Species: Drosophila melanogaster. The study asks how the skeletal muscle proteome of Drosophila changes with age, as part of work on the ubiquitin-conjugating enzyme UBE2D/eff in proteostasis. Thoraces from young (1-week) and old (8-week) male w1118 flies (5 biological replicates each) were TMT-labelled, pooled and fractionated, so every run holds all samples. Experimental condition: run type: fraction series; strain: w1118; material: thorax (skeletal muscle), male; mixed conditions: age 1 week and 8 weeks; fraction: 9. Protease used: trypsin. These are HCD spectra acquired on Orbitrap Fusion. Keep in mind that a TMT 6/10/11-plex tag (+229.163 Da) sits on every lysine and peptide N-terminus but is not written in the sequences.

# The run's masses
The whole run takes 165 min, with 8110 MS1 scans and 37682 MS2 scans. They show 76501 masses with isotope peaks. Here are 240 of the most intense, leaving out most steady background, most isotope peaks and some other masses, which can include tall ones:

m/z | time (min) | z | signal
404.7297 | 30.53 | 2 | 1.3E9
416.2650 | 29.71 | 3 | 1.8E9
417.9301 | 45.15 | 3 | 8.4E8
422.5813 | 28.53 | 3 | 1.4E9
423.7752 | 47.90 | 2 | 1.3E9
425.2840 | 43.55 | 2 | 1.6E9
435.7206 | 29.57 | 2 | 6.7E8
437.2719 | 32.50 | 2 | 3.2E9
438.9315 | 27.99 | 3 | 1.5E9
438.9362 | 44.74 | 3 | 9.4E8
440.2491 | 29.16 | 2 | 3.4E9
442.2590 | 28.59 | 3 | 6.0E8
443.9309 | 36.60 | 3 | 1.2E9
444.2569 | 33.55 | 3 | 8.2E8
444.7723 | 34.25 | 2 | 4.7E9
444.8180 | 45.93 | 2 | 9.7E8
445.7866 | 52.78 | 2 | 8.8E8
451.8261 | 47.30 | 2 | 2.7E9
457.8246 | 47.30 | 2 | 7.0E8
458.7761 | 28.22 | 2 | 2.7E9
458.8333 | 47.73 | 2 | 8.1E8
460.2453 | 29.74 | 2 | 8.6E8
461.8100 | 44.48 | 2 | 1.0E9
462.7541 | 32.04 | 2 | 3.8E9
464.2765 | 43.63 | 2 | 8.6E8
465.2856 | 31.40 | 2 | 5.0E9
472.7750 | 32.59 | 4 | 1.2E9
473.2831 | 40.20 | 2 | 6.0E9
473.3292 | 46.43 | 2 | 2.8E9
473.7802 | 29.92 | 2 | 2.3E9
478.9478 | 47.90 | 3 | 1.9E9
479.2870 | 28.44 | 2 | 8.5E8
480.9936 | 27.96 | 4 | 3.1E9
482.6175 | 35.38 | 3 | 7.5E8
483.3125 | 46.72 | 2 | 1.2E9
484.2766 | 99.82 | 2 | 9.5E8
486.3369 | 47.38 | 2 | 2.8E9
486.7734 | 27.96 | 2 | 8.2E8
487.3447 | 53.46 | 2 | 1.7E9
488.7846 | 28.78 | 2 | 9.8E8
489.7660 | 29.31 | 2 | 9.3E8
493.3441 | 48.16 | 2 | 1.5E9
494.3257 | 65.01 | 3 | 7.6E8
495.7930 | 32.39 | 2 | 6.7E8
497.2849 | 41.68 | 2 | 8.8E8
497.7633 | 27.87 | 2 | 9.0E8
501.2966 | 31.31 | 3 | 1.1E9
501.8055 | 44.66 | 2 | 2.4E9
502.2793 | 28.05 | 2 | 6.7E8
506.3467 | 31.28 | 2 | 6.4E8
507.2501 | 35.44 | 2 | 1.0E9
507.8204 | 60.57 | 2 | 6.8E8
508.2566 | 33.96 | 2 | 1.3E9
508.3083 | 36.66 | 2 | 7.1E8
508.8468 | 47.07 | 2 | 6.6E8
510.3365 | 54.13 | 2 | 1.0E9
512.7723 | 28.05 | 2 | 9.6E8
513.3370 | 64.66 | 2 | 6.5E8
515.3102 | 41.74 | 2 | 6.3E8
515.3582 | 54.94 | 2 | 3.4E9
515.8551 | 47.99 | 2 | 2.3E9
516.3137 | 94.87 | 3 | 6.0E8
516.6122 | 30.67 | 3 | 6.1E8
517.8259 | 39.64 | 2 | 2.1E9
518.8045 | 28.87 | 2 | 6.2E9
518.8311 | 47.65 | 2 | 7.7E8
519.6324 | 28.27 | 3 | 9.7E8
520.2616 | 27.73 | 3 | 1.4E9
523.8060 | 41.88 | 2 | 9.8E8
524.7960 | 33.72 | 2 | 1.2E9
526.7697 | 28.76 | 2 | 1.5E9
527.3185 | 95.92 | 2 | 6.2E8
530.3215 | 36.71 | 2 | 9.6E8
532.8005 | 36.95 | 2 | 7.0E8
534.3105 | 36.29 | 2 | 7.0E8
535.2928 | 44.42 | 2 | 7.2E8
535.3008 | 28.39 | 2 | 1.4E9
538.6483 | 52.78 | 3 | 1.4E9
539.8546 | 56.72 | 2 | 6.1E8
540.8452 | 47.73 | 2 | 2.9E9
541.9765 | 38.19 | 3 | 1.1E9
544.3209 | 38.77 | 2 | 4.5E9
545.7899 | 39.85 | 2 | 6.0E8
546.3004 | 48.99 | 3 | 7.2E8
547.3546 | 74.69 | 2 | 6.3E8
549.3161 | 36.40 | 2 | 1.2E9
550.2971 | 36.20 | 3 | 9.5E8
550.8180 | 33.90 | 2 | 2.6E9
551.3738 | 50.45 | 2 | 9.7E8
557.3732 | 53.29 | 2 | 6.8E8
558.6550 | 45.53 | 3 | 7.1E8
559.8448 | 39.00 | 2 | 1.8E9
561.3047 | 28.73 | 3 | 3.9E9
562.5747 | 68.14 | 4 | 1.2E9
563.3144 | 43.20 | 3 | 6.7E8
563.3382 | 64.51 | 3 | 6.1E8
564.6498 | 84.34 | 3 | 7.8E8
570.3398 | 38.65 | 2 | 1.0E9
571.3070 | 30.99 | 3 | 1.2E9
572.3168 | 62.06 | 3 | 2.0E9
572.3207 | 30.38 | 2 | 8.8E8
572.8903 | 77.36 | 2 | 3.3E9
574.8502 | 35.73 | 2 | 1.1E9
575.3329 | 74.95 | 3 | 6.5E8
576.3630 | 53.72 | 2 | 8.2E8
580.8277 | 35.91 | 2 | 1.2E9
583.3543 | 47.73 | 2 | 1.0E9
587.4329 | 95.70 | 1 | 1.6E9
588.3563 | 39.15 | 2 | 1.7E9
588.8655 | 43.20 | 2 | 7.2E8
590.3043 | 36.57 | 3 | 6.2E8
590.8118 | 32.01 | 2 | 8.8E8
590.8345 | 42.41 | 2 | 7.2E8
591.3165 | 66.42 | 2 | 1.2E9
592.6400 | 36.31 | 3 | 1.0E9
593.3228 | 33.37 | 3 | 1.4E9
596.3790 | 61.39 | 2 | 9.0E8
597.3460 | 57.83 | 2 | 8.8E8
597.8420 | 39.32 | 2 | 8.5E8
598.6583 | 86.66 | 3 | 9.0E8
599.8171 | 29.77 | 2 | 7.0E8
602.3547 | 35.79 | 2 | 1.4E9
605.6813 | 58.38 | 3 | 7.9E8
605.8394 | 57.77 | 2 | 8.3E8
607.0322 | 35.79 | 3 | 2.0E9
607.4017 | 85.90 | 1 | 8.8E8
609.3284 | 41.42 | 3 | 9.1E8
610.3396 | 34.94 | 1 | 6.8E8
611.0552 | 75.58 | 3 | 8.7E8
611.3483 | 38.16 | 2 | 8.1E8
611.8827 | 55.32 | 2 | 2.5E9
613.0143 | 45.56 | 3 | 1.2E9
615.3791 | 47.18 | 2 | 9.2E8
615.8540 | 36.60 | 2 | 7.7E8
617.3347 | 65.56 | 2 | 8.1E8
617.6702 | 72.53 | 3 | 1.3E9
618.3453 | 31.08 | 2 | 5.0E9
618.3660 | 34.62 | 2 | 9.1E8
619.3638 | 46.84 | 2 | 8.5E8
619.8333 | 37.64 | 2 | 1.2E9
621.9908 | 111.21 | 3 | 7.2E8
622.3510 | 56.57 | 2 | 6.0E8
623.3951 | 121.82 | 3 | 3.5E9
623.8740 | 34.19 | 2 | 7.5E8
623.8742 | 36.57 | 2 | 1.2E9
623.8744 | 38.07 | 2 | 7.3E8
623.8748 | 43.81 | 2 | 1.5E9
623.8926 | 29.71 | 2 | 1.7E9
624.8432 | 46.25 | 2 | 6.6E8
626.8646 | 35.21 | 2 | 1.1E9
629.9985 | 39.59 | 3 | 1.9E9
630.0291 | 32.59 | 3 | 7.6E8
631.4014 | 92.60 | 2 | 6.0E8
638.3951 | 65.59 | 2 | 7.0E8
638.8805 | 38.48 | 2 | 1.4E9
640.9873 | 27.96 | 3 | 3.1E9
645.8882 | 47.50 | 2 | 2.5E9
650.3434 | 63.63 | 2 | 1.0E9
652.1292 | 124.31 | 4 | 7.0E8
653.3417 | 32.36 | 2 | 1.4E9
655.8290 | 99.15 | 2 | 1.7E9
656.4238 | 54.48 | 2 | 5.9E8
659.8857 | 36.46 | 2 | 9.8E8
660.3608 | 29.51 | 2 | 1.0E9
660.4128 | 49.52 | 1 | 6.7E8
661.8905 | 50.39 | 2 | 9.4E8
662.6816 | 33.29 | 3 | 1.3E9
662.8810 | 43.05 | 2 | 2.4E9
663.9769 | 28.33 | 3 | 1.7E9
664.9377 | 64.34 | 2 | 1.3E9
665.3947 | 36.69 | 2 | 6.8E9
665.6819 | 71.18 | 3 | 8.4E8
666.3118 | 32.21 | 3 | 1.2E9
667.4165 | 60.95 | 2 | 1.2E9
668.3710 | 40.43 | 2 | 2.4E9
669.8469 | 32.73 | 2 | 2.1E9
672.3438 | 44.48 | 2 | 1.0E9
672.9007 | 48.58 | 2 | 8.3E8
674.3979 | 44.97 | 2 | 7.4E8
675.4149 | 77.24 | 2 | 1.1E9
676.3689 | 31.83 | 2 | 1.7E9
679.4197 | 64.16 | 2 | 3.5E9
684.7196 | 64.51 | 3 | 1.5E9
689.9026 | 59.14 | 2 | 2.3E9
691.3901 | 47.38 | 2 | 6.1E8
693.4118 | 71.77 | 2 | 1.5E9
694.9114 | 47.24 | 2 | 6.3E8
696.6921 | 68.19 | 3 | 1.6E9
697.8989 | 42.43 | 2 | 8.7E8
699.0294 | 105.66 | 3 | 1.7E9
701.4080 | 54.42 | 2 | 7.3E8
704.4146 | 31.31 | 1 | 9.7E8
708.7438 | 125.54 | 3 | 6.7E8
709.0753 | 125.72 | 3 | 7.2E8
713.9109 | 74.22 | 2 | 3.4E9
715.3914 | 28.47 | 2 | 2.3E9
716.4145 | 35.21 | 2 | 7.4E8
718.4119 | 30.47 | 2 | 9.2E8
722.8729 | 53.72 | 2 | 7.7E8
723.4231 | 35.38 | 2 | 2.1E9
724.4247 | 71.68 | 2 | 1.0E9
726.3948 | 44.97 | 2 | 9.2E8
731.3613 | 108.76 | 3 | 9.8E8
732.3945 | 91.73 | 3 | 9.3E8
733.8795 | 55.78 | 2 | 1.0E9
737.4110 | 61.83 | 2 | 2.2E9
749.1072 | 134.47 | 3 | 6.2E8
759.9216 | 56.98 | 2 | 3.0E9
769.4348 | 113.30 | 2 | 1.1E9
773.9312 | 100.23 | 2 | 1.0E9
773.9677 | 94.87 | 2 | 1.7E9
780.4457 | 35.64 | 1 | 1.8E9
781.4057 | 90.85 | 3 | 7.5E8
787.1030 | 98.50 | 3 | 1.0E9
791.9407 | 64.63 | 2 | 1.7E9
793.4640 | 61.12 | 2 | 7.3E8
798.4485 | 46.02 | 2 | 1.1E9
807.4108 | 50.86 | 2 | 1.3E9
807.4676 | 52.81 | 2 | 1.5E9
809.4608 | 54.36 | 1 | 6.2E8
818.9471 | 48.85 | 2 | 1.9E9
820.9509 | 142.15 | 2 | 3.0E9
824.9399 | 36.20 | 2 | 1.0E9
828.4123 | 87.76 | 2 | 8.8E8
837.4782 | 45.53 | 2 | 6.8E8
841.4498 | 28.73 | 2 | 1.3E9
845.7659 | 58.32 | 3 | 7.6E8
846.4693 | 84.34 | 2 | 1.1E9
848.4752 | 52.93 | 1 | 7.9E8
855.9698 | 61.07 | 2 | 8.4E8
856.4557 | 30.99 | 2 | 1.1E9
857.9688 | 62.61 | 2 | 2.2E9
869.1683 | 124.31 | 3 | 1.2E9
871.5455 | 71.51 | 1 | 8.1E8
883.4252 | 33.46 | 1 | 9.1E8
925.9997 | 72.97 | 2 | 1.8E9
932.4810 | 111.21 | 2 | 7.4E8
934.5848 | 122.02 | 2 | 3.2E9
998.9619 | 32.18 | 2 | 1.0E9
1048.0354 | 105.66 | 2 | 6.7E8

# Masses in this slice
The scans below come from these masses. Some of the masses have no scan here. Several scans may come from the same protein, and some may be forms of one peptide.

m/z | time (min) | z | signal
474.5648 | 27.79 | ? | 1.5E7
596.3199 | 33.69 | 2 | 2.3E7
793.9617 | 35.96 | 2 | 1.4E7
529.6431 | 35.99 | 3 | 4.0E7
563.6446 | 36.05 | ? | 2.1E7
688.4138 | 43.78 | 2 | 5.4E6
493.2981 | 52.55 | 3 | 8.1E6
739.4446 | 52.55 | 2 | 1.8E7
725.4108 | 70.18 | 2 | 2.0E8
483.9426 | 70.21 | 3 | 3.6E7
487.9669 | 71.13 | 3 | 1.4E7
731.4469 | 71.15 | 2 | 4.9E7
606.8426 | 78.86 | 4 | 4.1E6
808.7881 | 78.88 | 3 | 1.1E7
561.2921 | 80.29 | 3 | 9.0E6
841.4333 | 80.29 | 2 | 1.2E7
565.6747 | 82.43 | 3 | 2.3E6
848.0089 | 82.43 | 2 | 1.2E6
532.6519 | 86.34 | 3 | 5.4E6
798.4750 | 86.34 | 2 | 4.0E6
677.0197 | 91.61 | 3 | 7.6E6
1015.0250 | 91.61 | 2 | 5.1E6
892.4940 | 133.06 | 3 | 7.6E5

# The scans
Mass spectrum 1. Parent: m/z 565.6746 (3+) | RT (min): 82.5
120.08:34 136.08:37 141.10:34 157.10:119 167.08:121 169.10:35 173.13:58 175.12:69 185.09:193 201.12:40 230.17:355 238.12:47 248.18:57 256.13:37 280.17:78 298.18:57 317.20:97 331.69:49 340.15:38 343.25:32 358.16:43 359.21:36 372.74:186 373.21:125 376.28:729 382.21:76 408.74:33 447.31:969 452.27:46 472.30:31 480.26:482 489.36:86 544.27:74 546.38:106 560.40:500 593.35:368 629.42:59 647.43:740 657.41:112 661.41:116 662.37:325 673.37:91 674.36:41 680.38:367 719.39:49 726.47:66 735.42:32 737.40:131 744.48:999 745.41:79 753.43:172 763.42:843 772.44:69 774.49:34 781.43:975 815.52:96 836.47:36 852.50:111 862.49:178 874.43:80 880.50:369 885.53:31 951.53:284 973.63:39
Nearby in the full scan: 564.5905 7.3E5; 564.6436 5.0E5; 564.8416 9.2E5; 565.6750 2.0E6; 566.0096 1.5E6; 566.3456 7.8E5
What it could be:
#1 SYLSTVAPSLAK (confidence 0.99)
Peaks accounted for: 136.08 = imm Y, 141.10 = internal AP-CO, 157.10 = internal PS-CO, 167.08 = internal PS-H2O, 169.10 = internal AP, 173.13 = internal LS-CO, 185.09 = internal PS, 201.12 = internal LS, 230.17 = whole tag, 238.12 = internal APS-H2O, 256.13 = internal APS, 280.17 = internal PSL-H2O, 298.18 = internal PSL, 317.20 = b(1), 372.74 = y(5)²⁺, 376.28 = y(1), 447.31 = y(2), 452.27 = a(2), 480.26 = b(2), 560.40 = y(3), 593.35 = b(3), 629.42 = y(4)-H2O, 647.43 = y(4), 662.37 = b(4)-H2O, 680.38 = b(4), 726.47 = y(5)-H2O, 744.48 = y(5), 753.43 = a(5), 763.42 = b(5)-H2O, 781.43 = b(5), 815.52 = y(6), 852.50 = a(6), 862.49 = b(6)-H2O, 880.50 = b(6), 951.53 = b(7)

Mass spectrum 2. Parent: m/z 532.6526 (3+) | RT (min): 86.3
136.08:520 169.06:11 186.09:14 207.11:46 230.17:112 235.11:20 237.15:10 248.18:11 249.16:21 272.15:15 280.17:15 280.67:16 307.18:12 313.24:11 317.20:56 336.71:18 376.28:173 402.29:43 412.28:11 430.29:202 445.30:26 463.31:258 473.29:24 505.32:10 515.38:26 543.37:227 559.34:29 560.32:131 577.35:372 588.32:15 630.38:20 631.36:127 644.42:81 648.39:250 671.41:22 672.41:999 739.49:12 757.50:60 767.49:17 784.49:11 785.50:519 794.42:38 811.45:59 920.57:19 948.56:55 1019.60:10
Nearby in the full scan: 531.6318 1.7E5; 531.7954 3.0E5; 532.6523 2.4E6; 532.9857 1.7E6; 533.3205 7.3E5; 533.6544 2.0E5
What it could be:
#1 SIIELYANSK (confidence 0.99)
Peaks accounted for: 136.08 = imm Y, 186.09 = internal AN, 207.11 = internal YA-CO, 230.17 = whole tag, 235.11 = internal YA, 280.17 = y(3)-H2O²⁺, 280.67 = y(3)-NH3²⁺, 317.20 = b(1), 376.28 = y(1), 402.29 = a(2), 412.28 = b(2)-H2O, 430.29 = b(2), 445.30 = y(2)-H2O, 463.31 = y(2), 515.38 = a(3), 543.37 = b(3), 559.34 = y(3)-H2O, 560.32 = y(3)-NH3, 577.35 = y(3), 630.38 = y(4)-H2O, 631.36 = y(4)-NH3, 644.42 = a(4), 648.39 = y(4), 672.41 = b(4), 757.50 = a(5), 767.49 = b(5)-H2O, 785.50 = b(5), 794.42 = y(5)-NH3, 811.45 = y(5), 920.57 = a(6), 948.56 = b(6), 1019.60 = b(7)

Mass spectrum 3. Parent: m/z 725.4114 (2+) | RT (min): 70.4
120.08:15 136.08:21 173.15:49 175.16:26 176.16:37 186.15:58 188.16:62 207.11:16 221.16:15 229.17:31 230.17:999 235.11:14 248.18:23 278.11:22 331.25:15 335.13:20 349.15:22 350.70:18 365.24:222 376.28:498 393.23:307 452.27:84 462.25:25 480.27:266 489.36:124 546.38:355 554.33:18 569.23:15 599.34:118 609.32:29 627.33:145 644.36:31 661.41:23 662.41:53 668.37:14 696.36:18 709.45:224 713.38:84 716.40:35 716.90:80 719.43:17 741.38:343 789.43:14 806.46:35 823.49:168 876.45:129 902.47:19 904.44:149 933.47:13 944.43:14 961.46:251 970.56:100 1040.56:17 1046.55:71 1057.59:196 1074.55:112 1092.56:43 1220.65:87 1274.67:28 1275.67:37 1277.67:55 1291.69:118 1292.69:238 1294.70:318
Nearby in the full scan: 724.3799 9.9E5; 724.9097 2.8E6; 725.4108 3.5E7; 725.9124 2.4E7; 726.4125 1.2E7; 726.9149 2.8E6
What it could be:
#1 YSFNYGIK (confidence 0.99)
Peaks accounted for: 120.08 = imm F, 136.08 = imm Y, 207.11 = internal SF-CO, 230.17 = whole tag, 235.11 = internal SF, 278.11 = internal NY, 335.13 = internal NYG, 349.15 = internal SFN, 365.24 = a(1), 376.28 = y(1), 393.23 = b(1), 452.27 = a(2), 462.25 = b(2)-H2O, 480.27 = b(2), 489.36 = y(2), 546.38 = y(3), 599.34 = a(3), 609.32 = b(3)-H2O, 627.33 = b(3), 709.45 = y(4), 713.38 = a(4), 716.40 = precursor-H2O²⁺, 716.90 = precursor-NH3²⁺, 741.38 = b(4), 806.46 = y(5)-NH3, 823.49 = y(5), 876.45 = a(5), 904.44 = b(5), 933.47 = a(6), 944.43 = b(6)-NH3, 961.46 = b(6), 970.56 = y(6), 1040.56 = y(7)-NH3, 1046.55 = a(7), 1057.59 = y(7), 1074.55 = b(7)

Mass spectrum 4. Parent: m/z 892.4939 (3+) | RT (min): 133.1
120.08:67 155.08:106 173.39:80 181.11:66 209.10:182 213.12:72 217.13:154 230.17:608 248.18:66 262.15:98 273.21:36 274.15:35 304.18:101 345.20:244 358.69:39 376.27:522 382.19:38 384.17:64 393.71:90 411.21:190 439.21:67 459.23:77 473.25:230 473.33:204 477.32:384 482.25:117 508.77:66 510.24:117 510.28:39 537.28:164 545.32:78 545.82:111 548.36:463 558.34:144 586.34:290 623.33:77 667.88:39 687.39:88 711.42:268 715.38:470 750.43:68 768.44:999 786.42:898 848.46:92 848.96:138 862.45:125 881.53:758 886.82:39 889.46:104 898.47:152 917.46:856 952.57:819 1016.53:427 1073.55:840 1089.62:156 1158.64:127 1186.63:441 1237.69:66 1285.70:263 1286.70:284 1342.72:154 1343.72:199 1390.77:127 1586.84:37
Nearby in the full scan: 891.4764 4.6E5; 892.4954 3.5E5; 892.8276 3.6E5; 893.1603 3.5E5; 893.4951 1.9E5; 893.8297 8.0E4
What it could be:
#1 DQLEAMVGLVGPFHALGYATK (confidence 0.99)
Peaks accounted for: 120.08 = imm F, 155.08 = internal GP, 181.11 = internal HA-CO, 209.10 = internal HA, 230.17 = whole tag, 345.20 = b(1), 376.27 = y(1), 382.19 = internal PFH, 439.21 = internal GPFH, 473.25 = b(2), 477.32 = y(2), 545.32 = y(8)²⁺, 548.36 = y(3), 558.34 = a(3), 586.34 = b(3), 623.33 = internal PFHALG, 687.39 = a(4), 711.42 = y(4), 715.38 = b(4), 750.43 = y(5)-H2O, 768.44 = y(5), 786.42 = b(5), 862.45 = b(14)²⁺, 881.53 = y(6), 886.82 = precursor-NH3³⁺, 889.46 = b(15)-NH3²⁺, 917.46 = b(6), 952.57 = y(7), 1016.53 = b(7), 1073.55 = b(8), 1089.62 = y(8), 1158.64 = a(9), 1186.63 = b(9), 1285.70 = b(10), 1286.70 = b(10)+i, 1342.72 = b(11), 1343.72 = b(11)+i, 1390.77 = y(11), 1586.84 = b(13)

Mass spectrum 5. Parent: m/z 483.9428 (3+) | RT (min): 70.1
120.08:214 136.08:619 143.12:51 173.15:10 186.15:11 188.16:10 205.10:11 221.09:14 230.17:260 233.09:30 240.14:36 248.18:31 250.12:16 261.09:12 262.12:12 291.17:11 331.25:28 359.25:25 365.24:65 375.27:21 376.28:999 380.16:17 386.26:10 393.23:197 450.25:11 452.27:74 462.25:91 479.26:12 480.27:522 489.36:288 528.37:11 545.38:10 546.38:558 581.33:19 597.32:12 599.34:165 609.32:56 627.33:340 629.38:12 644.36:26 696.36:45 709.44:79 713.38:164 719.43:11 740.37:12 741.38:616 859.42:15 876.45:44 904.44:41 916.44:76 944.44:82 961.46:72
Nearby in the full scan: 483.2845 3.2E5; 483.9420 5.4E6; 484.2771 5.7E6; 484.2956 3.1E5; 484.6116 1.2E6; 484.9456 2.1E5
Same neutral mass as scan 3, at another charge and at about the same time. The peaks in common include scan 3's b(3), b(4), b(5), b(6), y(1), y(2), y(3) and y(4).
What it could be:
#1 YSFNYGIK (confidence 0.99)
Peaks accounted for: 120.08 = imm F, 136.08 = imm Y, 221.09 = internal YG, 230.17 = whole tag, 262.12 = internal FN, 359.25 = y(1)-NH3, 365.24 = a(1), 376.28 = y(1), 393.23 = b(1), 452.27 = a(2), 462.25 = b(2)-H2O, 480.27 = b(2), 489.36 = y(2), 528.37 = y(3)-H2O, 546.38 = y(3), 599.34 = a(3), 609.32 = b(3)-H2O, 627.33 = b(3), 709.44 = y(4), 713.38 = a(4), 741.38 = b(4), 876.45 = a(5), 904.44 = b(5), 944.44 = b(6)-NH3, 961.46 = b(6)

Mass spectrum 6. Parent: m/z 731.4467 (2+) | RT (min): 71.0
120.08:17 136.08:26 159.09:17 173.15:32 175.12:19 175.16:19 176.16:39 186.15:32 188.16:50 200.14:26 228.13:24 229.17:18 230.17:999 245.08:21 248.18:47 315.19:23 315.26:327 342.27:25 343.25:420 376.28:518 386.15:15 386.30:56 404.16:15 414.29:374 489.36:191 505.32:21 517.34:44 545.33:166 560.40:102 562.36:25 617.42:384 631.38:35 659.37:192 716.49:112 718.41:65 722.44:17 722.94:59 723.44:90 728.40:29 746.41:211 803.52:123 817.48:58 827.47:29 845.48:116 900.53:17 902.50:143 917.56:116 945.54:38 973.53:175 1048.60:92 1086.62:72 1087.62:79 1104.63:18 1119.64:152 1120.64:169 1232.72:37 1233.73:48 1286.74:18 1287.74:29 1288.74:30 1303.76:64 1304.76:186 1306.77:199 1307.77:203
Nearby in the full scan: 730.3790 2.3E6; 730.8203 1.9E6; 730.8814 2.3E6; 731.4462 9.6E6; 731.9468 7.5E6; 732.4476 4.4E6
What it could be:
#1 IAMNSVGAIK (confidence 0.99)
Peaks accounted for: 228.13 = internal VGA, 230.17 = whole tag, 315.26 = a(1), 343.25 = b(1), 376.28 = y(1), 386.30 = a(2), 404.16 = internal AMNS, 414.29 = b(2), 489.36 = y(2), 517.34 = a(3), 545.33 = b(3), 560.40 = y(3), 617.42 = y(4), 631.38 = a(4), 659.37 = b(4), 716.49 = y(5), 718.41 = a(5), 722.44 = precursor-H2O²⁺, 722.94 = precursor-NH3²⁺, 723.44 = precursor-NH3²⁺+i, 728.40 = b(5)-H2O, 746.41 = b(5), 803.52 = y(6), 817.48 = a(6), 827.47 = b(6)-H2O, 845.48 = b(6), 900.53 = y(7)-NH3, 902.50 = b(7), 917.56 = y(7), 945.54 = a(8), 973.53 = b(8), 1048.60 = y(8), 1086.62 = b(9), 1087.62 = b(9)+i, 1119.64 = y(9), 1120.64 = y(9)+i

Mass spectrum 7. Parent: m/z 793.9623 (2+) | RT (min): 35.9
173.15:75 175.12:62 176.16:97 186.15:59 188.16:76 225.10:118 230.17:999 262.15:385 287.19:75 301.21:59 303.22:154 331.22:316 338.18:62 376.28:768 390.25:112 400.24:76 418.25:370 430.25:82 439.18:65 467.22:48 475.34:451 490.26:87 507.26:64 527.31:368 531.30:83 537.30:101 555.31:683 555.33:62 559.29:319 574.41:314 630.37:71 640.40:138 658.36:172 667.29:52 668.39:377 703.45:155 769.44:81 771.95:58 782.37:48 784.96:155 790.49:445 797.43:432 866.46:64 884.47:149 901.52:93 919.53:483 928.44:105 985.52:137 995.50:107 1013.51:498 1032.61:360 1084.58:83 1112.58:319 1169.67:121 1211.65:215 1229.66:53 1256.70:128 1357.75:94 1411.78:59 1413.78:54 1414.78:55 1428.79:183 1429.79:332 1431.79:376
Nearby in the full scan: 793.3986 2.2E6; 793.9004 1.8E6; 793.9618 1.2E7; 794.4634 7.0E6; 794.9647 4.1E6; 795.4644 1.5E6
What it could be:
#1 TSHLESEVVK (confidence 0.99)
Peaks accounted for: 225.10 = internal SH, 230.17 = whole tag, 303.22 = a(1), 331.22 = b(1), 338.18 = internal SHL, 376.28 = y(1), 390.25 = a(2), 400.24 = b(2)-H2O, 418.25 = b(2), 467.22 = internal SHLE, 475.34 = y(2), 507.26 = b(7)²⁺, 527.31 = a(3), 537.30 = b(3)-H2O, 555.31 = b(3), 574.41 = y(3), 640.40 = a(4), 668.39 = b(4), 703.45 = y(4), 769.44 = a(5), 784.96 = precursor-H2O²⁺, 790.49 = y(5), 797.43 = b(5), 866.46 = b(6)-H2O, 884.47 = b(6), 901.52 = y(6)-H2O, 919.53 = y(6), 985.52 = a(7), 995.50 = b(7)-H2O, 1013.51 = b(7), 1032.61 = y(7), 1084.58 = a(8), 1112.58 = b(8), 1169.67 = y(8), 1211.65 = b(9), 1256.70 = y(9)
Apparently also in the isolation window: AEEVPPEDIDSR/2 at m/z 793.40, with 175.12 = y(1), 262.15 = y(2), 430.25 = b(2), 490.26 = y(4), 559.29 = b(3), 658.36 = b(4), 928.44 = y(8)

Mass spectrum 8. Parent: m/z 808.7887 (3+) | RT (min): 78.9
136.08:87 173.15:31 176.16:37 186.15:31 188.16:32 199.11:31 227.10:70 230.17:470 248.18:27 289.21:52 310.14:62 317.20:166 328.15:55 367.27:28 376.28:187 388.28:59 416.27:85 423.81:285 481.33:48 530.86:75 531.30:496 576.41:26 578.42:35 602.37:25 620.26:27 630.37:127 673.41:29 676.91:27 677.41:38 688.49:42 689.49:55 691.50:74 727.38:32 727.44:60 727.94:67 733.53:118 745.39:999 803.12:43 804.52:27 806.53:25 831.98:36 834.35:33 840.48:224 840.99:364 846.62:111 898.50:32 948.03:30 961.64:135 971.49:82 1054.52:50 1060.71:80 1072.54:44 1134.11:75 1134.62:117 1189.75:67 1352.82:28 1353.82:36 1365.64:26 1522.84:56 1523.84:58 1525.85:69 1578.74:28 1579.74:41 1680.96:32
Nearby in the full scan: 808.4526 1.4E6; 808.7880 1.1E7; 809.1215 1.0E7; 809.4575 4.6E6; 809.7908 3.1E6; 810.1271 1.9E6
What it could be:
#1 SVDVDPETYEVDIKK (confidence 0.99)
Peaks accounted for: 136.08 = imm Y, 199.11 = internal PE-CO, 227.10 = internal PE, 230.17 = whole tag, 289.21 = a(1), 310.14 = internal PET-H2O, 317.20 = b(1), 328.15 = internal PET, 367.27 = y(2)²⁺, 376.28 = y(1), 388.28 = a(2), 416.27 = b(2), 423.81 = y(3)²⁺, 481.33 = y(4)²⁺, 530.86 = y(5)²⁺, 531.30 = b(3), 602.37 = a(4), 620.26 = internal PETYE, 630.37 = b(4), 676.91 = y(7)²⁺, 677.41 = y(7)²⁺+i, 727.38 = b(5)-H2O, 727.44 = y(8)²⁺, 727.94 = y(8)²⁺+i, 733.53 = y(2), 745.39 = b(5), 803.12 = precursor-NH3³⁺, 840.48 = y(10)²⁺, 840.99 = y(10)²⁺+i, 846.62 = y(3), 961.64 = y(4), 971.49 = b(7), 1054.52 = b(8)-H2O, 1060.71 = y(5), 1072.54 = b(8), 1189.75 = y(6), 1352.82 = y(7), 1353.82 = y(7)+i, 1578.74 = b(12), 1579.74 = b(12)+i

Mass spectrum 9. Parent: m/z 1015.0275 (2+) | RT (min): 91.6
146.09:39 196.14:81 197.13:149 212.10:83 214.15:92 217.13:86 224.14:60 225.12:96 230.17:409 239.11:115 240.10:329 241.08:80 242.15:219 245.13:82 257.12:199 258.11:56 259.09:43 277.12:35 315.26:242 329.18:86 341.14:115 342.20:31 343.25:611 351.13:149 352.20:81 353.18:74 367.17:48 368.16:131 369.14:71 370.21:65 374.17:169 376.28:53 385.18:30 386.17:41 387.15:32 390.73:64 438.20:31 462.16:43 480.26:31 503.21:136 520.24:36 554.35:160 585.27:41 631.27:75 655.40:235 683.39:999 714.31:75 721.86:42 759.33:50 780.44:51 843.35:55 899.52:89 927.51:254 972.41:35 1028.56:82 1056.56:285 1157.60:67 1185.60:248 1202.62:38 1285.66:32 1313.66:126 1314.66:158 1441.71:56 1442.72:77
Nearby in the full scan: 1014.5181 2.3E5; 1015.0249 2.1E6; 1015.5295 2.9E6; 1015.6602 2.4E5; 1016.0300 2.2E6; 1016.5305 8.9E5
What it could be:
#1 LPNEPFEEQQQLQLS (confidence 0.99)
Peaks accounted for: 230.17 = whole tag, 315.26 = a(1), 329.18 = y(3)-H2O, 341.14 = internal PNE, 343.25 = b(1), 368.16 = internal EQQ-H2O, 369.14 = internal EEQ-H2O, 370.21 = internal QQL, 374.17 = internal EPF, 385.18 = internal QQQ, 386.17 = internal EQQ, 387.15 = internal EEQ, 438.20 = internal PNEP, 503.21 = internal EPFE, 554.35 = b(3), 585.27 = internal PNEPF, 631.27 = internal PFEEQ, 655.40 = a(4), 683.39 = b(4), 714.31 = internal PNEPFE, 759.33 = internal PFEEQQ, 780.44 = b(5), 899.52 = a(6), 927.51 = b(6), 1028.56 = a(7), 1056.56 = b(7), 1157.60 = a(8), 1185.60 = b(8), 1285.66 = a(9), 1313.66 = b(9), 1314.66 = b(9)+i, 1441.71 = b(10), 1442.72 = b(10)+i

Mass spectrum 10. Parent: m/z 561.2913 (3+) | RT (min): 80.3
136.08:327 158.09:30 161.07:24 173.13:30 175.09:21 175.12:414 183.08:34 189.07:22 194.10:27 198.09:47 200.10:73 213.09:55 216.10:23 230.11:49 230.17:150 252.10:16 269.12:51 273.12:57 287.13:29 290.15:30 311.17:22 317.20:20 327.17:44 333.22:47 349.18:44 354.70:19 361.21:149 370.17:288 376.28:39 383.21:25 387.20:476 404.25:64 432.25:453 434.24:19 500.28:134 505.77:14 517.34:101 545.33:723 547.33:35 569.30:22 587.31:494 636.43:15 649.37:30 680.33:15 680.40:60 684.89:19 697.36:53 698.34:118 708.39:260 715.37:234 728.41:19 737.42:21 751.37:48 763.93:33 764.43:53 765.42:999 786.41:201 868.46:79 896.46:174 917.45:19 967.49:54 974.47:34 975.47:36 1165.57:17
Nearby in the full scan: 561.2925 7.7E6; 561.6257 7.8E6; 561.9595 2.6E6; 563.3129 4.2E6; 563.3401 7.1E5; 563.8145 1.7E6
What it could be:
#1 MALYGMAQSIPDR (confidence 0.99)
Peaks accounted for: 136.08 = imm Y, 158.09 = y(1)-NH3, 161.07 = internal GM-CO, 175.12 = y(1), 189.07 = internal GM, 194.10 = y(3)²⁺, 198.09 = internal QS-H2O, 200.10 = internal AQ, 213.09 = internal PD, 216.10 = internal QS, 230.17 = whole tag, 269.12 = internal AQS-H2O, 273.12 = y(2)-NH3, 287.13 = internal AQS, 290.15 = y(2), 333.22 = a(1), 349.18 = y(6)-H2O²⁺, 361.21 = b(1), 370.17 = y(3)-NH3, 387.20 = y(3), 404.25 = a(2), 432.25 = b(2), 500.28 = y(4), 517.34 = a(3), 545.33 = b(3), 569.30 = y(5)-H2O, 587.31 = y(5), 680.40 = a(4), 697.36 = y(6)-H2O, 698.34 = y(6)-NH3, 708.39 = b(4), 715.37 = y(6), 737.42 = a(5), 765.42 = b(5), 786.41 = y(7), 868.46 = a(6), 896.46 = b(6), 917.45 = y(8), 967.49 = b(7), 974.47 = y(9), 975.47 = y(9)+i

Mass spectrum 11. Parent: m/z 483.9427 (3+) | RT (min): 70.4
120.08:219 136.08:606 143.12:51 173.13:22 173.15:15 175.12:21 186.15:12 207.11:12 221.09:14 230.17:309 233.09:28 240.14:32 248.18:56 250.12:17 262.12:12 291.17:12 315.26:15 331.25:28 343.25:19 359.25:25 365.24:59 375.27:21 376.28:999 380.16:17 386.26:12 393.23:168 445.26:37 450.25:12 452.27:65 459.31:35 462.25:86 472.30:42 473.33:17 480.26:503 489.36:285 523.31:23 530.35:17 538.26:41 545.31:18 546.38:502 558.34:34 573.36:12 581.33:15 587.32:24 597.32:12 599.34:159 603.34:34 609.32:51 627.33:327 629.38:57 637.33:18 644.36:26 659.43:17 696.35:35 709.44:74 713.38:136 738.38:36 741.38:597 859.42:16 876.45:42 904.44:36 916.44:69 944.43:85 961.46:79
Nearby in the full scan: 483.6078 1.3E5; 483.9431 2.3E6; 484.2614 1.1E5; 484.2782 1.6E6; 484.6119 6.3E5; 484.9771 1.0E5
Same precursor as scan 5 and at about the same time. The peaks in common include that scan's b(3), b(4), b(5), b(6), y(1), y(2), y(3) and y(4).
What it could be:
#1 YSFNYGIK (confidence 0.99)
Peaks accounted for: 120.08 = imm F, 136.08 = imm Y, 221.09 = internal YG, 230.17 = whole tag, 262.12 = internal FN, 359.25 = y(1)-NH3, 365.24 = a(1), 376.28 = y(1), 393.23 = b(1), 452.27 = a(2), 462.25 = b(2)-H2O, 480.26 = b(2), 489.36 = y(2), 546.38 = y(3), 599.34 = a(3), 609.32 = b(3)-H2O, 627.33 = b(3), 709.44 = y(4), 713.38 = a(4), 741.38 = b(4), 876.45 = a(5), 904.44 = b(5), 944.43 = b(6)-NH3, 961.46 = b(6)

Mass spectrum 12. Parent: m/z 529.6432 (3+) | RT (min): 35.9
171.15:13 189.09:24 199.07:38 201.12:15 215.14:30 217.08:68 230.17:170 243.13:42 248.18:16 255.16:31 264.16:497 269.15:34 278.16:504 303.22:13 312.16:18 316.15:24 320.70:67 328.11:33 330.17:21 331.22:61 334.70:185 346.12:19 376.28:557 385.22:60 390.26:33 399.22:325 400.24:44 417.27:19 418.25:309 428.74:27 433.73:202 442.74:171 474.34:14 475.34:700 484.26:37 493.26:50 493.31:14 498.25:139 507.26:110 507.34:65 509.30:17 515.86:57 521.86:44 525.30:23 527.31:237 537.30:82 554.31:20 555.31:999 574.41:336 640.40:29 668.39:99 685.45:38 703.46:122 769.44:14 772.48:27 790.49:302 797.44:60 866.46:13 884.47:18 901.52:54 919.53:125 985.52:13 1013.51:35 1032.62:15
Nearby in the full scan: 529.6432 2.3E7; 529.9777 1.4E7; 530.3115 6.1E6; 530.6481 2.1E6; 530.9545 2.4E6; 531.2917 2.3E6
Same neutral mass as scan 7, at another charge and at about the same time. Shared peaks include scan 7's b(7)²⁺, y(1), y(2), y(3), y(4), y(5), y(6) and y(7).
What it could be:
#1 TSHLESEVVK (confidence 0.99)
Peaks accounted for: 189.09 = internal ES-CO, 199.07 = internal ES-H2O, 215.14 = internal LE-CO, 217.08 = internal ES, 230.17 = whole tag, 243.13 = internal LE, 269.15 = b(3)-H2O²⁺, 278.16 = b(3)²⁺, 303.22 = a(1), 312.16 = internal LES-H2O, 316.15 = internal SEV, 328.11 = internal ESE-H2O, 330.17 = internal LES, 331.22 = b(1), 334.70 = b(4)²⁺, 346.12 = internal ESE, 376.28 = y(1), 390.26 = a(2), 399.22 = b(5)²⁺, 400.24 = b(2)-H2O, 418.25 = b(2), 433.73 = b(6)-H2O²⁺, 442.74 = b(6)²⁺, 475.34 = y(2), 498.25 = b(7)-H2O²⁺, 507.26 = b(7)²⁺, 527.31 = a(3), 537.30 = b(3)-H2O, 555.31 = b(3), 574.41 = y(3), 640.40 = a(4), 668.39 = b(4), 685.45 = y(4)-H2O, 703.46 = y(4), 769.44 = a(5), 772.48 = y(5)-H2O, 790.49 = y(5), 797.44 = b(5), 866.46 = b(6)-H2O, 884.47 = b(6), 901.52 = y(6)-H2O, 919.53 = y(6), 985.52 = a(7), 1013.51 = b(7), 1032.62 = y(7)

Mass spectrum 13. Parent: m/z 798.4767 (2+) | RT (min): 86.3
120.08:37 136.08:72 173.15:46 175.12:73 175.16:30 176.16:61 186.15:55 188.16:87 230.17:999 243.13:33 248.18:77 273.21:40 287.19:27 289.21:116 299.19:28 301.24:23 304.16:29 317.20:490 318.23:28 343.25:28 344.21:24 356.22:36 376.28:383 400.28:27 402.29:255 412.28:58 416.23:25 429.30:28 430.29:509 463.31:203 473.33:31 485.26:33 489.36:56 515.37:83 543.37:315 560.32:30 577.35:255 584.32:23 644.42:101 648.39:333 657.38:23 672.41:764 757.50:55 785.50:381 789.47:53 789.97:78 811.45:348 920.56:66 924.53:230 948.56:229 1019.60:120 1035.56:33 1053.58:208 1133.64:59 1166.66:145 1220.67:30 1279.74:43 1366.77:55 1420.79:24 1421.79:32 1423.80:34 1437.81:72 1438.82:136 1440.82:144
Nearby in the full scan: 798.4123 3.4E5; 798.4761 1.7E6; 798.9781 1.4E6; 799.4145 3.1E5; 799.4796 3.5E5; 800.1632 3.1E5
The same neutral mass as scan 2, in a different charge state and at about the same time. Shared peaks include that scan's b(5), b(6), b(7), y(1), y(2), y(3), y(4) and y(5).
What it could be:
#1 SIIELYANSK (confidence 0.99)
Peaks accounted for: 136.08 = imm Y, 230.17 = whole tag, 243.13 = internal IE, 289.21 = a(1), 317.20 = b(1), 356.22 = internal IIE, 376.28 = y(1), 402.29 = a(2), 412.28 = b(2)-H2O, 430.29 = b(2), 463.31 = y(2), 515.37 = a(3), 543.37 = b(3), 560.32 = y(3)-NH3, 577.35 = y(3), 644.42 = a(4), 648.39 = y(4), 672.41 = b(4), 757.50 = a(5), 785.50 = b(5), 789.47 = precursor-H2O²⁺, 789.97 = precursor-NH3²⁺, 811.45 = y(5), 920.56 = a(6), 924.53 = y(6), 948.56 = b(6), 1019.60 = b(7), 1035.56 = y(7)-H2O, 1053.58 = y(7), 1133.64 = b(8), 1166.66 = y(8), 1220.67 = b(9), 1279.74 = y(9)

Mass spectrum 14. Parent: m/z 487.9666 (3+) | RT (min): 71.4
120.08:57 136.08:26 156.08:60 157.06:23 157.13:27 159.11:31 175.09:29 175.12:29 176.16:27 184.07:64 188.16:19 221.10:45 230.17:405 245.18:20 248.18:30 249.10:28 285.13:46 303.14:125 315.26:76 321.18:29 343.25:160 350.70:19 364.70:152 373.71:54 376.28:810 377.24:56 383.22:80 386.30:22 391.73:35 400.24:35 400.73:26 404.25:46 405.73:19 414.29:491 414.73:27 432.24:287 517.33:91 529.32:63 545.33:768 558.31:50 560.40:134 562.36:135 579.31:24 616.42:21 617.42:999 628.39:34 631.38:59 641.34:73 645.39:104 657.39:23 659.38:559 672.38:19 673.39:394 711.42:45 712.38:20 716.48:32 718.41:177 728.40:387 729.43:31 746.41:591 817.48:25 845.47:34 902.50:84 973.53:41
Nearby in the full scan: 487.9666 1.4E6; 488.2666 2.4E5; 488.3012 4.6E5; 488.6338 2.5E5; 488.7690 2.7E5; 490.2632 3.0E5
Same neutral mass as scan 6, in a different charge state and at about the same time. Shared peaks include scan 6's b(5), b(6), b(7), b(8), y(1), y(3), y(4) and y(5).
What it could be:
#1 IAMNSVGAIK (confidence 0.99)
Peaks accounted for: 230.17 = whole tag, 245.18 = y(2)²⁺, 315.26 = a(1), 343.25 = b(1), 376.28 = y(1), 386.30 = a(2), 414.29 = b(2), 517.33 = a(3), 545.33 = b(3), 560.40 = y(3), 617.42 = y(4), 631.38 = a(4), 659.38 = b(4), 716.48 = y(5), 718.41 = a(5), 728.40 = b(5)-H2O, 746.41 = b(5), 817.48 = a(6), 845.47 = b(6), 902.50 = b(7), 973.53 = b(8)

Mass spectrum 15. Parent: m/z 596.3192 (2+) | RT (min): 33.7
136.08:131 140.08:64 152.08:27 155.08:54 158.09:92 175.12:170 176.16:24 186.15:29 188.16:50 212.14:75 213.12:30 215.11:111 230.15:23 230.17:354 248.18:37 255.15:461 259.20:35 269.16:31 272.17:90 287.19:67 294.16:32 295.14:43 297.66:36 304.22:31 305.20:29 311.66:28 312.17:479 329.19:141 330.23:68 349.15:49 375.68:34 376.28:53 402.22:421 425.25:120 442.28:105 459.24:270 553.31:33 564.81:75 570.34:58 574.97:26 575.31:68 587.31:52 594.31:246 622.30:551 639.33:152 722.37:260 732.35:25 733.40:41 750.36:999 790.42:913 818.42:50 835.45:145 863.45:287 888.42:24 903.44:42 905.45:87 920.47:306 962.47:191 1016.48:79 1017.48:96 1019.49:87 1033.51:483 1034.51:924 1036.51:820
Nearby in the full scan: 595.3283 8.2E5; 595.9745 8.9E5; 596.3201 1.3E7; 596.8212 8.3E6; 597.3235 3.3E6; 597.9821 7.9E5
What it could be:
#1 GDGYQLGPR (confidence 0.99)
Peaks accounted for: 136.08 = imm Y, 155.08 = internal GP, 158.09 = y(1)-NH3, 175.12 = y(1), 230.17 = whole tag, 255.15 = y(2)-NH3, 259.20 = a(1), 272.17 = y(2), 287.19 = b(1), 312.17 = y(3)-NH3, 329.19 = y(3), 349.15 = internal GYQ, 402.22 = b(2), 425.25 = y(4)-NH3, 442.28 = y(4), 459.24 = b(3), 553.31 = y(5)-NH3, 570.34 = y(5), 587.31 = precursor-H2O²⁺, 594.31 = a(4), 622.30 = b(4), 722.37 = a(5), 732.35 = b(5)-H2O, 733.40 = y(6), 750.36 = b(5), 790.42 = y(7), 835.45 = a(6), 863.45 = b(6), 888.42 = y(8)-NH3, 903.44 = b(7)-NH3, 905.45 = y(8), 920.47 = b(7)

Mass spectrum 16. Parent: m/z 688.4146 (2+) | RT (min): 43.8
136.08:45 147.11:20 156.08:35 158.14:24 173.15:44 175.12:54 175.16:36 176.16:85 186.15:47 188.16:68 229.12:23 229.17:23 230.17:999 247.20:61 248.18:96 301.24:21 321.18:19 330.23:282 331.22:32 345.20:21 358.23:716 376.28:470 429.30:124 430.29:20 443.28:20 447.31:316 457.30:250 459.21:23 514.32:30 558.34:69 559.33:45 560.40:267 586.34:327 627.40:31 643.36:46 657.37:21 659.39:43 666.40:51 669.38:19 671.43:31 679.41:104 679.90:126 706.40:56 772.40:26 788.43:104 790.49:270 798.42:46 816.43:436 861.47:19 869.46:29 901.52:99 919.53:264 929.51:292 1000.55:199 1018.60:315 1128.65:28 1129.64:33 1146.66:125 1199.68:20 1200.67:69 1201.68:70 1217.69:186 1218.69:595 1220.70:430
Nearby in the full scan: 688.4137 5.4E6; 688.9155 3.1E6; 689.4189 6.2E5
What it could be:
#1 QVETELAK (confidence 0.99)
Peaks accounted for: 229.12 = internal VE, 230.17 = whole tag, 330.23 = a(1), 358.23 = b(1), 376.28 = y(1), 429.30 = a(2), 430.29 = y(2)-NH3, 447.31 = y(2), 457.30 = b(2), 459.21 = internal VETE, 558.34 = a(3), 560.40 = y(3), 586.34 = b(3), 669.38 = b(4)-H2O, 671.43 = y(4)-H2O, 679.41 = precursor-H2O²⁺, 679.90 = precursor-NH3²⁺, 788.43 = a(5), 790.49 = y(5), 798.42 = b(5)-H2O, 816.43 = b(5), 901.52 = y(6)-H2O, 919.53 = y(6), 929.51 = b(6), 1000.55 = b(7), 1018.60 = y(7)

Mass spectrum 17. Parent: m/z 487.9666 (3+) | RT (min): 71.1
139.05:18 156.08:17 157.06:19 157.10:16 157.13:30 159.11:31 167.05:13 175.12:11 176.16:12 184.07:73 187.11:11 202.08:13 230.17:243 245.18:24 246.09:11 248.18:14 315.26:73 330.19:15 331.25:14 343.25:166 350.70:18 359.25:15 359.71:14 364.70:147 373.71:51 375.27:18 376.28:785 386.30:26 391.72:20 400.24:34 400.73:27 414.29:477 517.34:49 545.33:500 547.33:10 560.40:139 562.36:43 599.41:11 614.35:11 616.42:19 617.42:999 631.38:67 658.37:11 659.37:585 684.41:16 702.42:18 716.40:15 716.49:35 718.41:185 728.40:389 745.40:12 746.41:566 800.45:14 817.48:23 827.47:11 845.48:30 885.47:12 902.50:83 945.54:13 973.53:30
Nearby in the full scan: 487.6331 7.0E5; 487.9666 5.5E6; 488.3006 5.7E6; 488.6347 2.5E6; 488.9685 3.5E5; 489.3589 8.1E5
The same precursor as scan 14 and at about the same time. Shared peaks include that scan's b(6), b(7), b(8), y(1), y(2)²⁺, y(3), y(4) and y(5).
What it could be:
#1 IAMNSVGAIK (confidence 0.99)
Peaks accounted for: 157.10 = internal VG, 159.11 = internal SV-CO, 184.07 = internal NS-H2O, 187.11 = internal SV, 202.08 = internal NS, 230.17 = whole tag, 245.18 = y(2)²⁺, 246.09 = internal MN, 315.26 = a(1), 343.25 = b(1), 359.25 = y(1)-NH3, 376.28 = y(1), 386.30 = a(2), 414.29 = b(2), 517.34 = a(3), 545.33 = b(3), 560.40 = y(3), 599.41 = y(4)-H2O, 617.42 = y(4), 631.38 = a(4), 659.37 = b(4), 716.49 = y(5), 718.41 = a(5), 728.40 = b(5)-H2O, 746.41 = b(5), 817.48 = a(6), 827.47 = b(6)-H2O, 845.48 = b(6), 885.47 = b(7)-NH3, 902.50 = b(7), 945.54 = a(8), 973.53 = b(8)

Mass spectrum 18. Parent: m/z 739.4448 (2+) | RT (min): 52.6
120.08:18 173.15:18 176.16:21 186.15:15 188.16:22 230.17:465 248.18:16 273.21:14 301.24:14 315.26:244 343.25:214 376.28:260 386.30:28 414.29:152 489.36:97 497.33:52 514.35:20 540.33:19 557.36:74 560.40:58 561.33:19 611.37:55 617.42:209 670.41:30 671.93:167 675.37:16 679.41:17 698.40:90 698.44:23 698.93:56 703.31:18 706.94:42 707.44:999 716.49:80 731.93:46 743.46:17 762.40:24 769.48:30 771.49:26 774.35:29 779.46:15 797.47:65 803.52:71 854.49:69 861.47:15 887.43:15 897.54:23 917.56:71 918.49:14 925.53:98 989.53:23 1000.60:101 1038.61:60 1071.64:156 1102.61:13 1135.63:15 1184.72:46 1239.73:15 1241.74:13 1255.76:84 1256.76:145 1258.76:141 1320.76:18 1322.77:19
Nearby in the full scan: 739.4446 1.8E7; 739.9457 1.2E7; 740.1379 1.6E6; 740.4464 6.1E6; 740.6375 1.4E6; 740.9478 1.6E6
Against scan 6, the neutral mass is about 16.00 Da heavier. Recurring here: scan 6's b(2), y(1), y(2), y(3), y(4), y(5), y(6) and y(7). Moved by the same mass: that scan's b(3) to 561.33, b(4) to 675.37, b(5) to 762.40, b(6) to 861.47, b(7) to 918.49.
What it could be:
#1 IAM[+15.9949]NSVGAIK (confidence 0.99)
Peaks accounted for: 230.17 = whole tag, 315.26 = a(1), 343.25 = b(1), 376.28 = y(1), 386.30 = a(2), 414.29 = b(2), 489.36 = y(2), 497.33 = b(3)-CH4SO, 560.40 = y(3), 561.33 = b(3), 611.37 = b(4)-CH4SO, 617.42 = y(4), 675.37 = b(4), 698.40 = b(5)-CH4SO, 707.44 = precursor-CH4SO²⁺, 716.49 = y(5), 762.40 = b(5), 797.47 = b(6)-CH4SO, 803.52 = y(6), 854.49 = b(7)-CH4SO, 861.47 = b(6), 917.56 = y(7), 918.49 = b(7), 925.53 = b(8)-CH4SO, 989.53 = b(8), 1000.60 = y(8)-CH4SO, 1038.61 = b(9)-CH4SO, 1071.64 = y(9)-CH4SO, 1102.61 = b(9), 1135.63 = y(9)

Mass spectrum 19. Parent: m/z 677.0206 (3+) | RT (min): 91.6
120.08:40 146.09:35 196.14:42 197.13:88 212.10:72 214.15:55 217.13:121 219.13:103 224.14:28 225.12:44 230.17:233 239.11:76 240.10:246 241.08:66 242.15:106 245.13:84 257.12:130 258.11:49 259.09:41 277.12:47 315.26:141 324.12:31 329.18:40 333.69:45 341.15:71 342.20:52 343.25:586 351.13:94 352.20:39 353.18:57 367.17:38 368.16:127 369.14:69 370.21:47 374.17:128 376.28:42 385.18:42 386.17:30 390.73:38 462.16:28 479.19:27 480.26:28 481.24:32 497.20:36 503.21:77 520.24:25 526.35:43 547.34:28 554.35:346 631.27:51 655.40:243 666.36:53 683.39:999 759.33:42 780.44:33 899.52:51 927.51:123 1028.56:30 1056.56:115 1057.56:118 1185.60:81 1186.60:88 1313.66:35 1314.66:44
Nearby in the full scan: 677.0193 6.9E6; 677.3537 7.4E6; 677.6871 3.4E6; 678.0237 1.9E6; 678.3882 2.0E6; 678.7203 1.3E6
The same neutral mass as scan 9, at another charge and at about the same time. Shared peaks include scan 9's b(1), b(3), b(4), b(5), b(6), b(7), b(8) and b(9).
What it could be:
#1 LPNEPFEEQQQLQLS (confidence 0.99)
Peaks accounted for: 120.08 = imm F, 212.10 = internal PN, 214.15 = internal QL-CO, 217.13 = internal PF-CO, 219.13 = y(2), 230.17 = whole tag, 240.10 = internal EQ-H2O, 241.08 = internal EE-H2O, 242.15 = internal QL, 245.13 = internal PF, 257.12 = internal QQ, 258.11 = internal EQ, 259.09 = internal EE, 277.12 = internal FE, 315.26 = a(1), 329.18 = y(3)-H2O, 341.15 = internal PNE, 343.25 = b(1), 368.16 = internal EQQ-H2O, 370.21 = internal QQL, 374.17 = internal EPF, 385.18 = internal QQQ, 386.17 = internal EQQ, 503.21 = internal EPFE, 526.35 = a(3), 554.35 = b(3), 631.27 = internal PFEEQ, 655.40 = a(4), 666.36 = b(4)-NH3, 683.39 = b(4), 759.33 = internal PFEEQQ, 780.44 = b(5), 899.52 = a(6), 927.51 = b(6), 1028.56 = a(7), 1056.56 = b(7), 1057.56 = b(7)+i, 1185.60 = b(8), 1186.60 = b(8)+i, 1313.66 = b(9), 1314.66 = b(9)+i

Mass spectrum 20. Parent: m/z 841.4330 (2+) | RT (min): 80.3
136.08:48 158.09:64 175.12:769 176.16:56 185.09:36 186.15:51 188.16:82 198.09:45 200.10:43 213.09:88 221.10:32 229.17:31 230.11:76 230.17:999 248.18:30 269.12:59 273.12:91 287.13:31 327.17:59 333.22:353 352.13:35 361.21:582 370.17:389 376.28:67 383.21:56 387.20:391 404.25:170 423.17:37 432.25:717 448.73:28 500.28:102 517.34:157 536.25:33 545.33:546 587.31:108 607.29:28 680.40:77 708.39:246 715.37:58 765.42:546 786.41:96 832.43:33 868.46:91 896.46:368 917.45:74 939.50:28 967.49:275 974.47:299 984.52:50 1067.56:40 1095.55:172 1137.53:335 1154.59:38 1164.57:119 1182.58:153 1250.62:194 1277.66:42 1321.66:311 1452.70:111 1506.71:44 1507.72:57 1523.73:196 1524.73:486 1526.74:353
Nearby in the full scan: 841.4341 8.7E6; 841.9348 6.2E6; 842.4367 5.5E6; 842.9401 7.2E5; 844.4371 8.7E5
Same neutral mass as scan 10, in a different charge state and at about the same time. Shared peaks include scan 10's y(1), y(3), y(4), y(5), y(6), y(7), y(8) and y(9).
What it could be:
#1 MALYGMAQSIPDR (confidence 0.99)
Peaks accounted for: 136.08 = imm Y, 158.09 = y(1)-NH3, 175.12 = y(1), 185.09 = internal PD-CO, 200.10 = internal AQ, 213.09 = internal PD, 230.17 = whole tag, 269.12 = internal AQS-H2O, 273.12 = y(2)-NH3, 287.13 = internal AQS, 333.22 = a(1), 352.13 = internal YGM, 361.21 = b(1), 370.17 = y(3)-NH3, 387.20 = y(3), 404.25 = a(2), 423.17 = internal YGMA, 432.25 = b(2), 500.28 = y(4), 517.34 = a(3), 545.33 = b(3), 587.31 = y(5), 680.40 = a(4), 708.39 = b(4), 715.37 = y(6), 765.42 = b(5), 786.41 = y(7), 832.43 = precursor-H2O²⁺, 868.46 = a(6), 896.46 = b(6), 917.45 = y(8), 939.50 = a(7), 967.49 = b(7), 974.47 = y(9), 1067.56 = a(8), 1095.55 = b(8), 1137.53 = y(10), 1154.59 = a(9), 1164.57 = b(9)-H2O, 1182.58 = b(9), 1250.62 = y(11), 1277.66 = b(10)-H2O, 1321.66 = y(12)

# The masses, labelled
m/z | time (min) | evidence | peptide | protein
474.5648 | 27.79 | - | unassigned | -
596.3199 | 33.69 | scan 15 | GDGYQLGPR | LD42035p (Q9VPY7)
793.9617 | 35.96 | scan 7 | TSHLESEVVK | LD42035p (Q9VPY7)
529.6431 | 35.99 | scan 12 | TSHLESEVVK | LD42035p (Q9VPY7)
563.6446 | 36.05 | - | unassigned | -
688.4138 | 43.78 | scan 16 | QVETELAK | Sply
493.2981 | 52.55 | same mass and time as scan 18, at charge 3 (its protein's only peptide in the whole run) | IAM[+15.9949]NSVGAIK | Uncharacterized protein, isoform T (B7YZL3) (rests on one peptide)
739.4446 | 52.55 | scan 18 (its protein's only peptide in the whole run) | IAM[+15.9949]NSVGAIK | Uncharacterized protein, isoform T (B7YZL3) (rests on one peptide)
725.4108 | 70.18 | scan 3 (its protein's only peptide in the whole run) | YSFNYGIK | GEO11286p1 (Q5U126) (rests on one peptide)
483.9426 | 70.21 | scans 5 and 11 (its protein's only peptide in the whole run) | YSFNYGIK | GEO11286p1 (Q5U126) (rests on one peptide)
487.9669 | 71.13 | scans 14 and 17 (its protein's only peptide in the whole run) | IAMNSVGAIK | Uncharacterized protein, isoform T (B7YZL3) (rests on one peptide)
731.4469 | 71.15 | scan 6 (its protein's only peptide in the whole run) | IAMNSVGAIK | Uncharacterized protein, isoform T (B7YZL3) (rests on one peptide)
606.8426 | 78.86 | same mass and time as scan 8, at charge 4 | SVDVDPETYEVDIKK | Sply
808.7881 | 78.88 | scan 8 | SVDVDPETYEVDIKK | Sply
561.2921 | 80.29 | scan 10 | MALYGMAQSIPDR | Sply
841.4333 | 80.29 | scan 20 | MALYGMAQSIPDR | Sply
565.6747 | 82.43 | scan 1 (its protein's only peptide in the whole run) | SYLSTVAPSLAK | Mannosyl-oligosaccharide glucosidase (A9UNC0) (rests on one peptide)
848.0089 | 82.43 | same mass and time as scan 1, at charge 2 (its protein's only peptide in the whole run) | SYLSTVAPSLAK | Mannosyl-oligosaccharide glucosidase (A9UNC0) (rests on one peptide)
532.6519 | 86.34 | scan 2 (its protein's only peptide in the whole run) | SIIELYANSK | GH02014p (Q8MSK7) (rests on one peptide)
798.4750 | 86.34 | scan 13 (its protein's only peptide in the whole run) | SIIELYANSK | GH02014p (Q8MSK7) (rests on one peptide)
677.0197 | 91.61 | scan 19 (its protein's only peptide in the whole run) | LPNEPFEEQQQLQLS | mRpL39 (rests on one peptide)
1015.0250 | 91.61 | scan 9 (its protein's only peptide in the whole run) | LPNEPFEEQQQLQLS | mRpL39 (rests on one peptide)
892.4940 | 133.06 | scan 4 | DQLEAMVGLVGPFHALGYATK | LD42035p (Q9VPY7)

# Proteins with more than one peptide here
- Scans 4, 7, 12 and 15: 3 peptides of LD42035p (Dmel\CG5126, Q9VPY7). These scans cover residues 106-115, 147-155 and 161-181 of its 455 residues.
- Scans 8, 10, 16 and 20: 3 peptides of Sphingosine-1-phosphate lyase (Sply, Q9V7Y2). These scans cover residues 74-81, 247-261 and 512-524 of its 545 residues.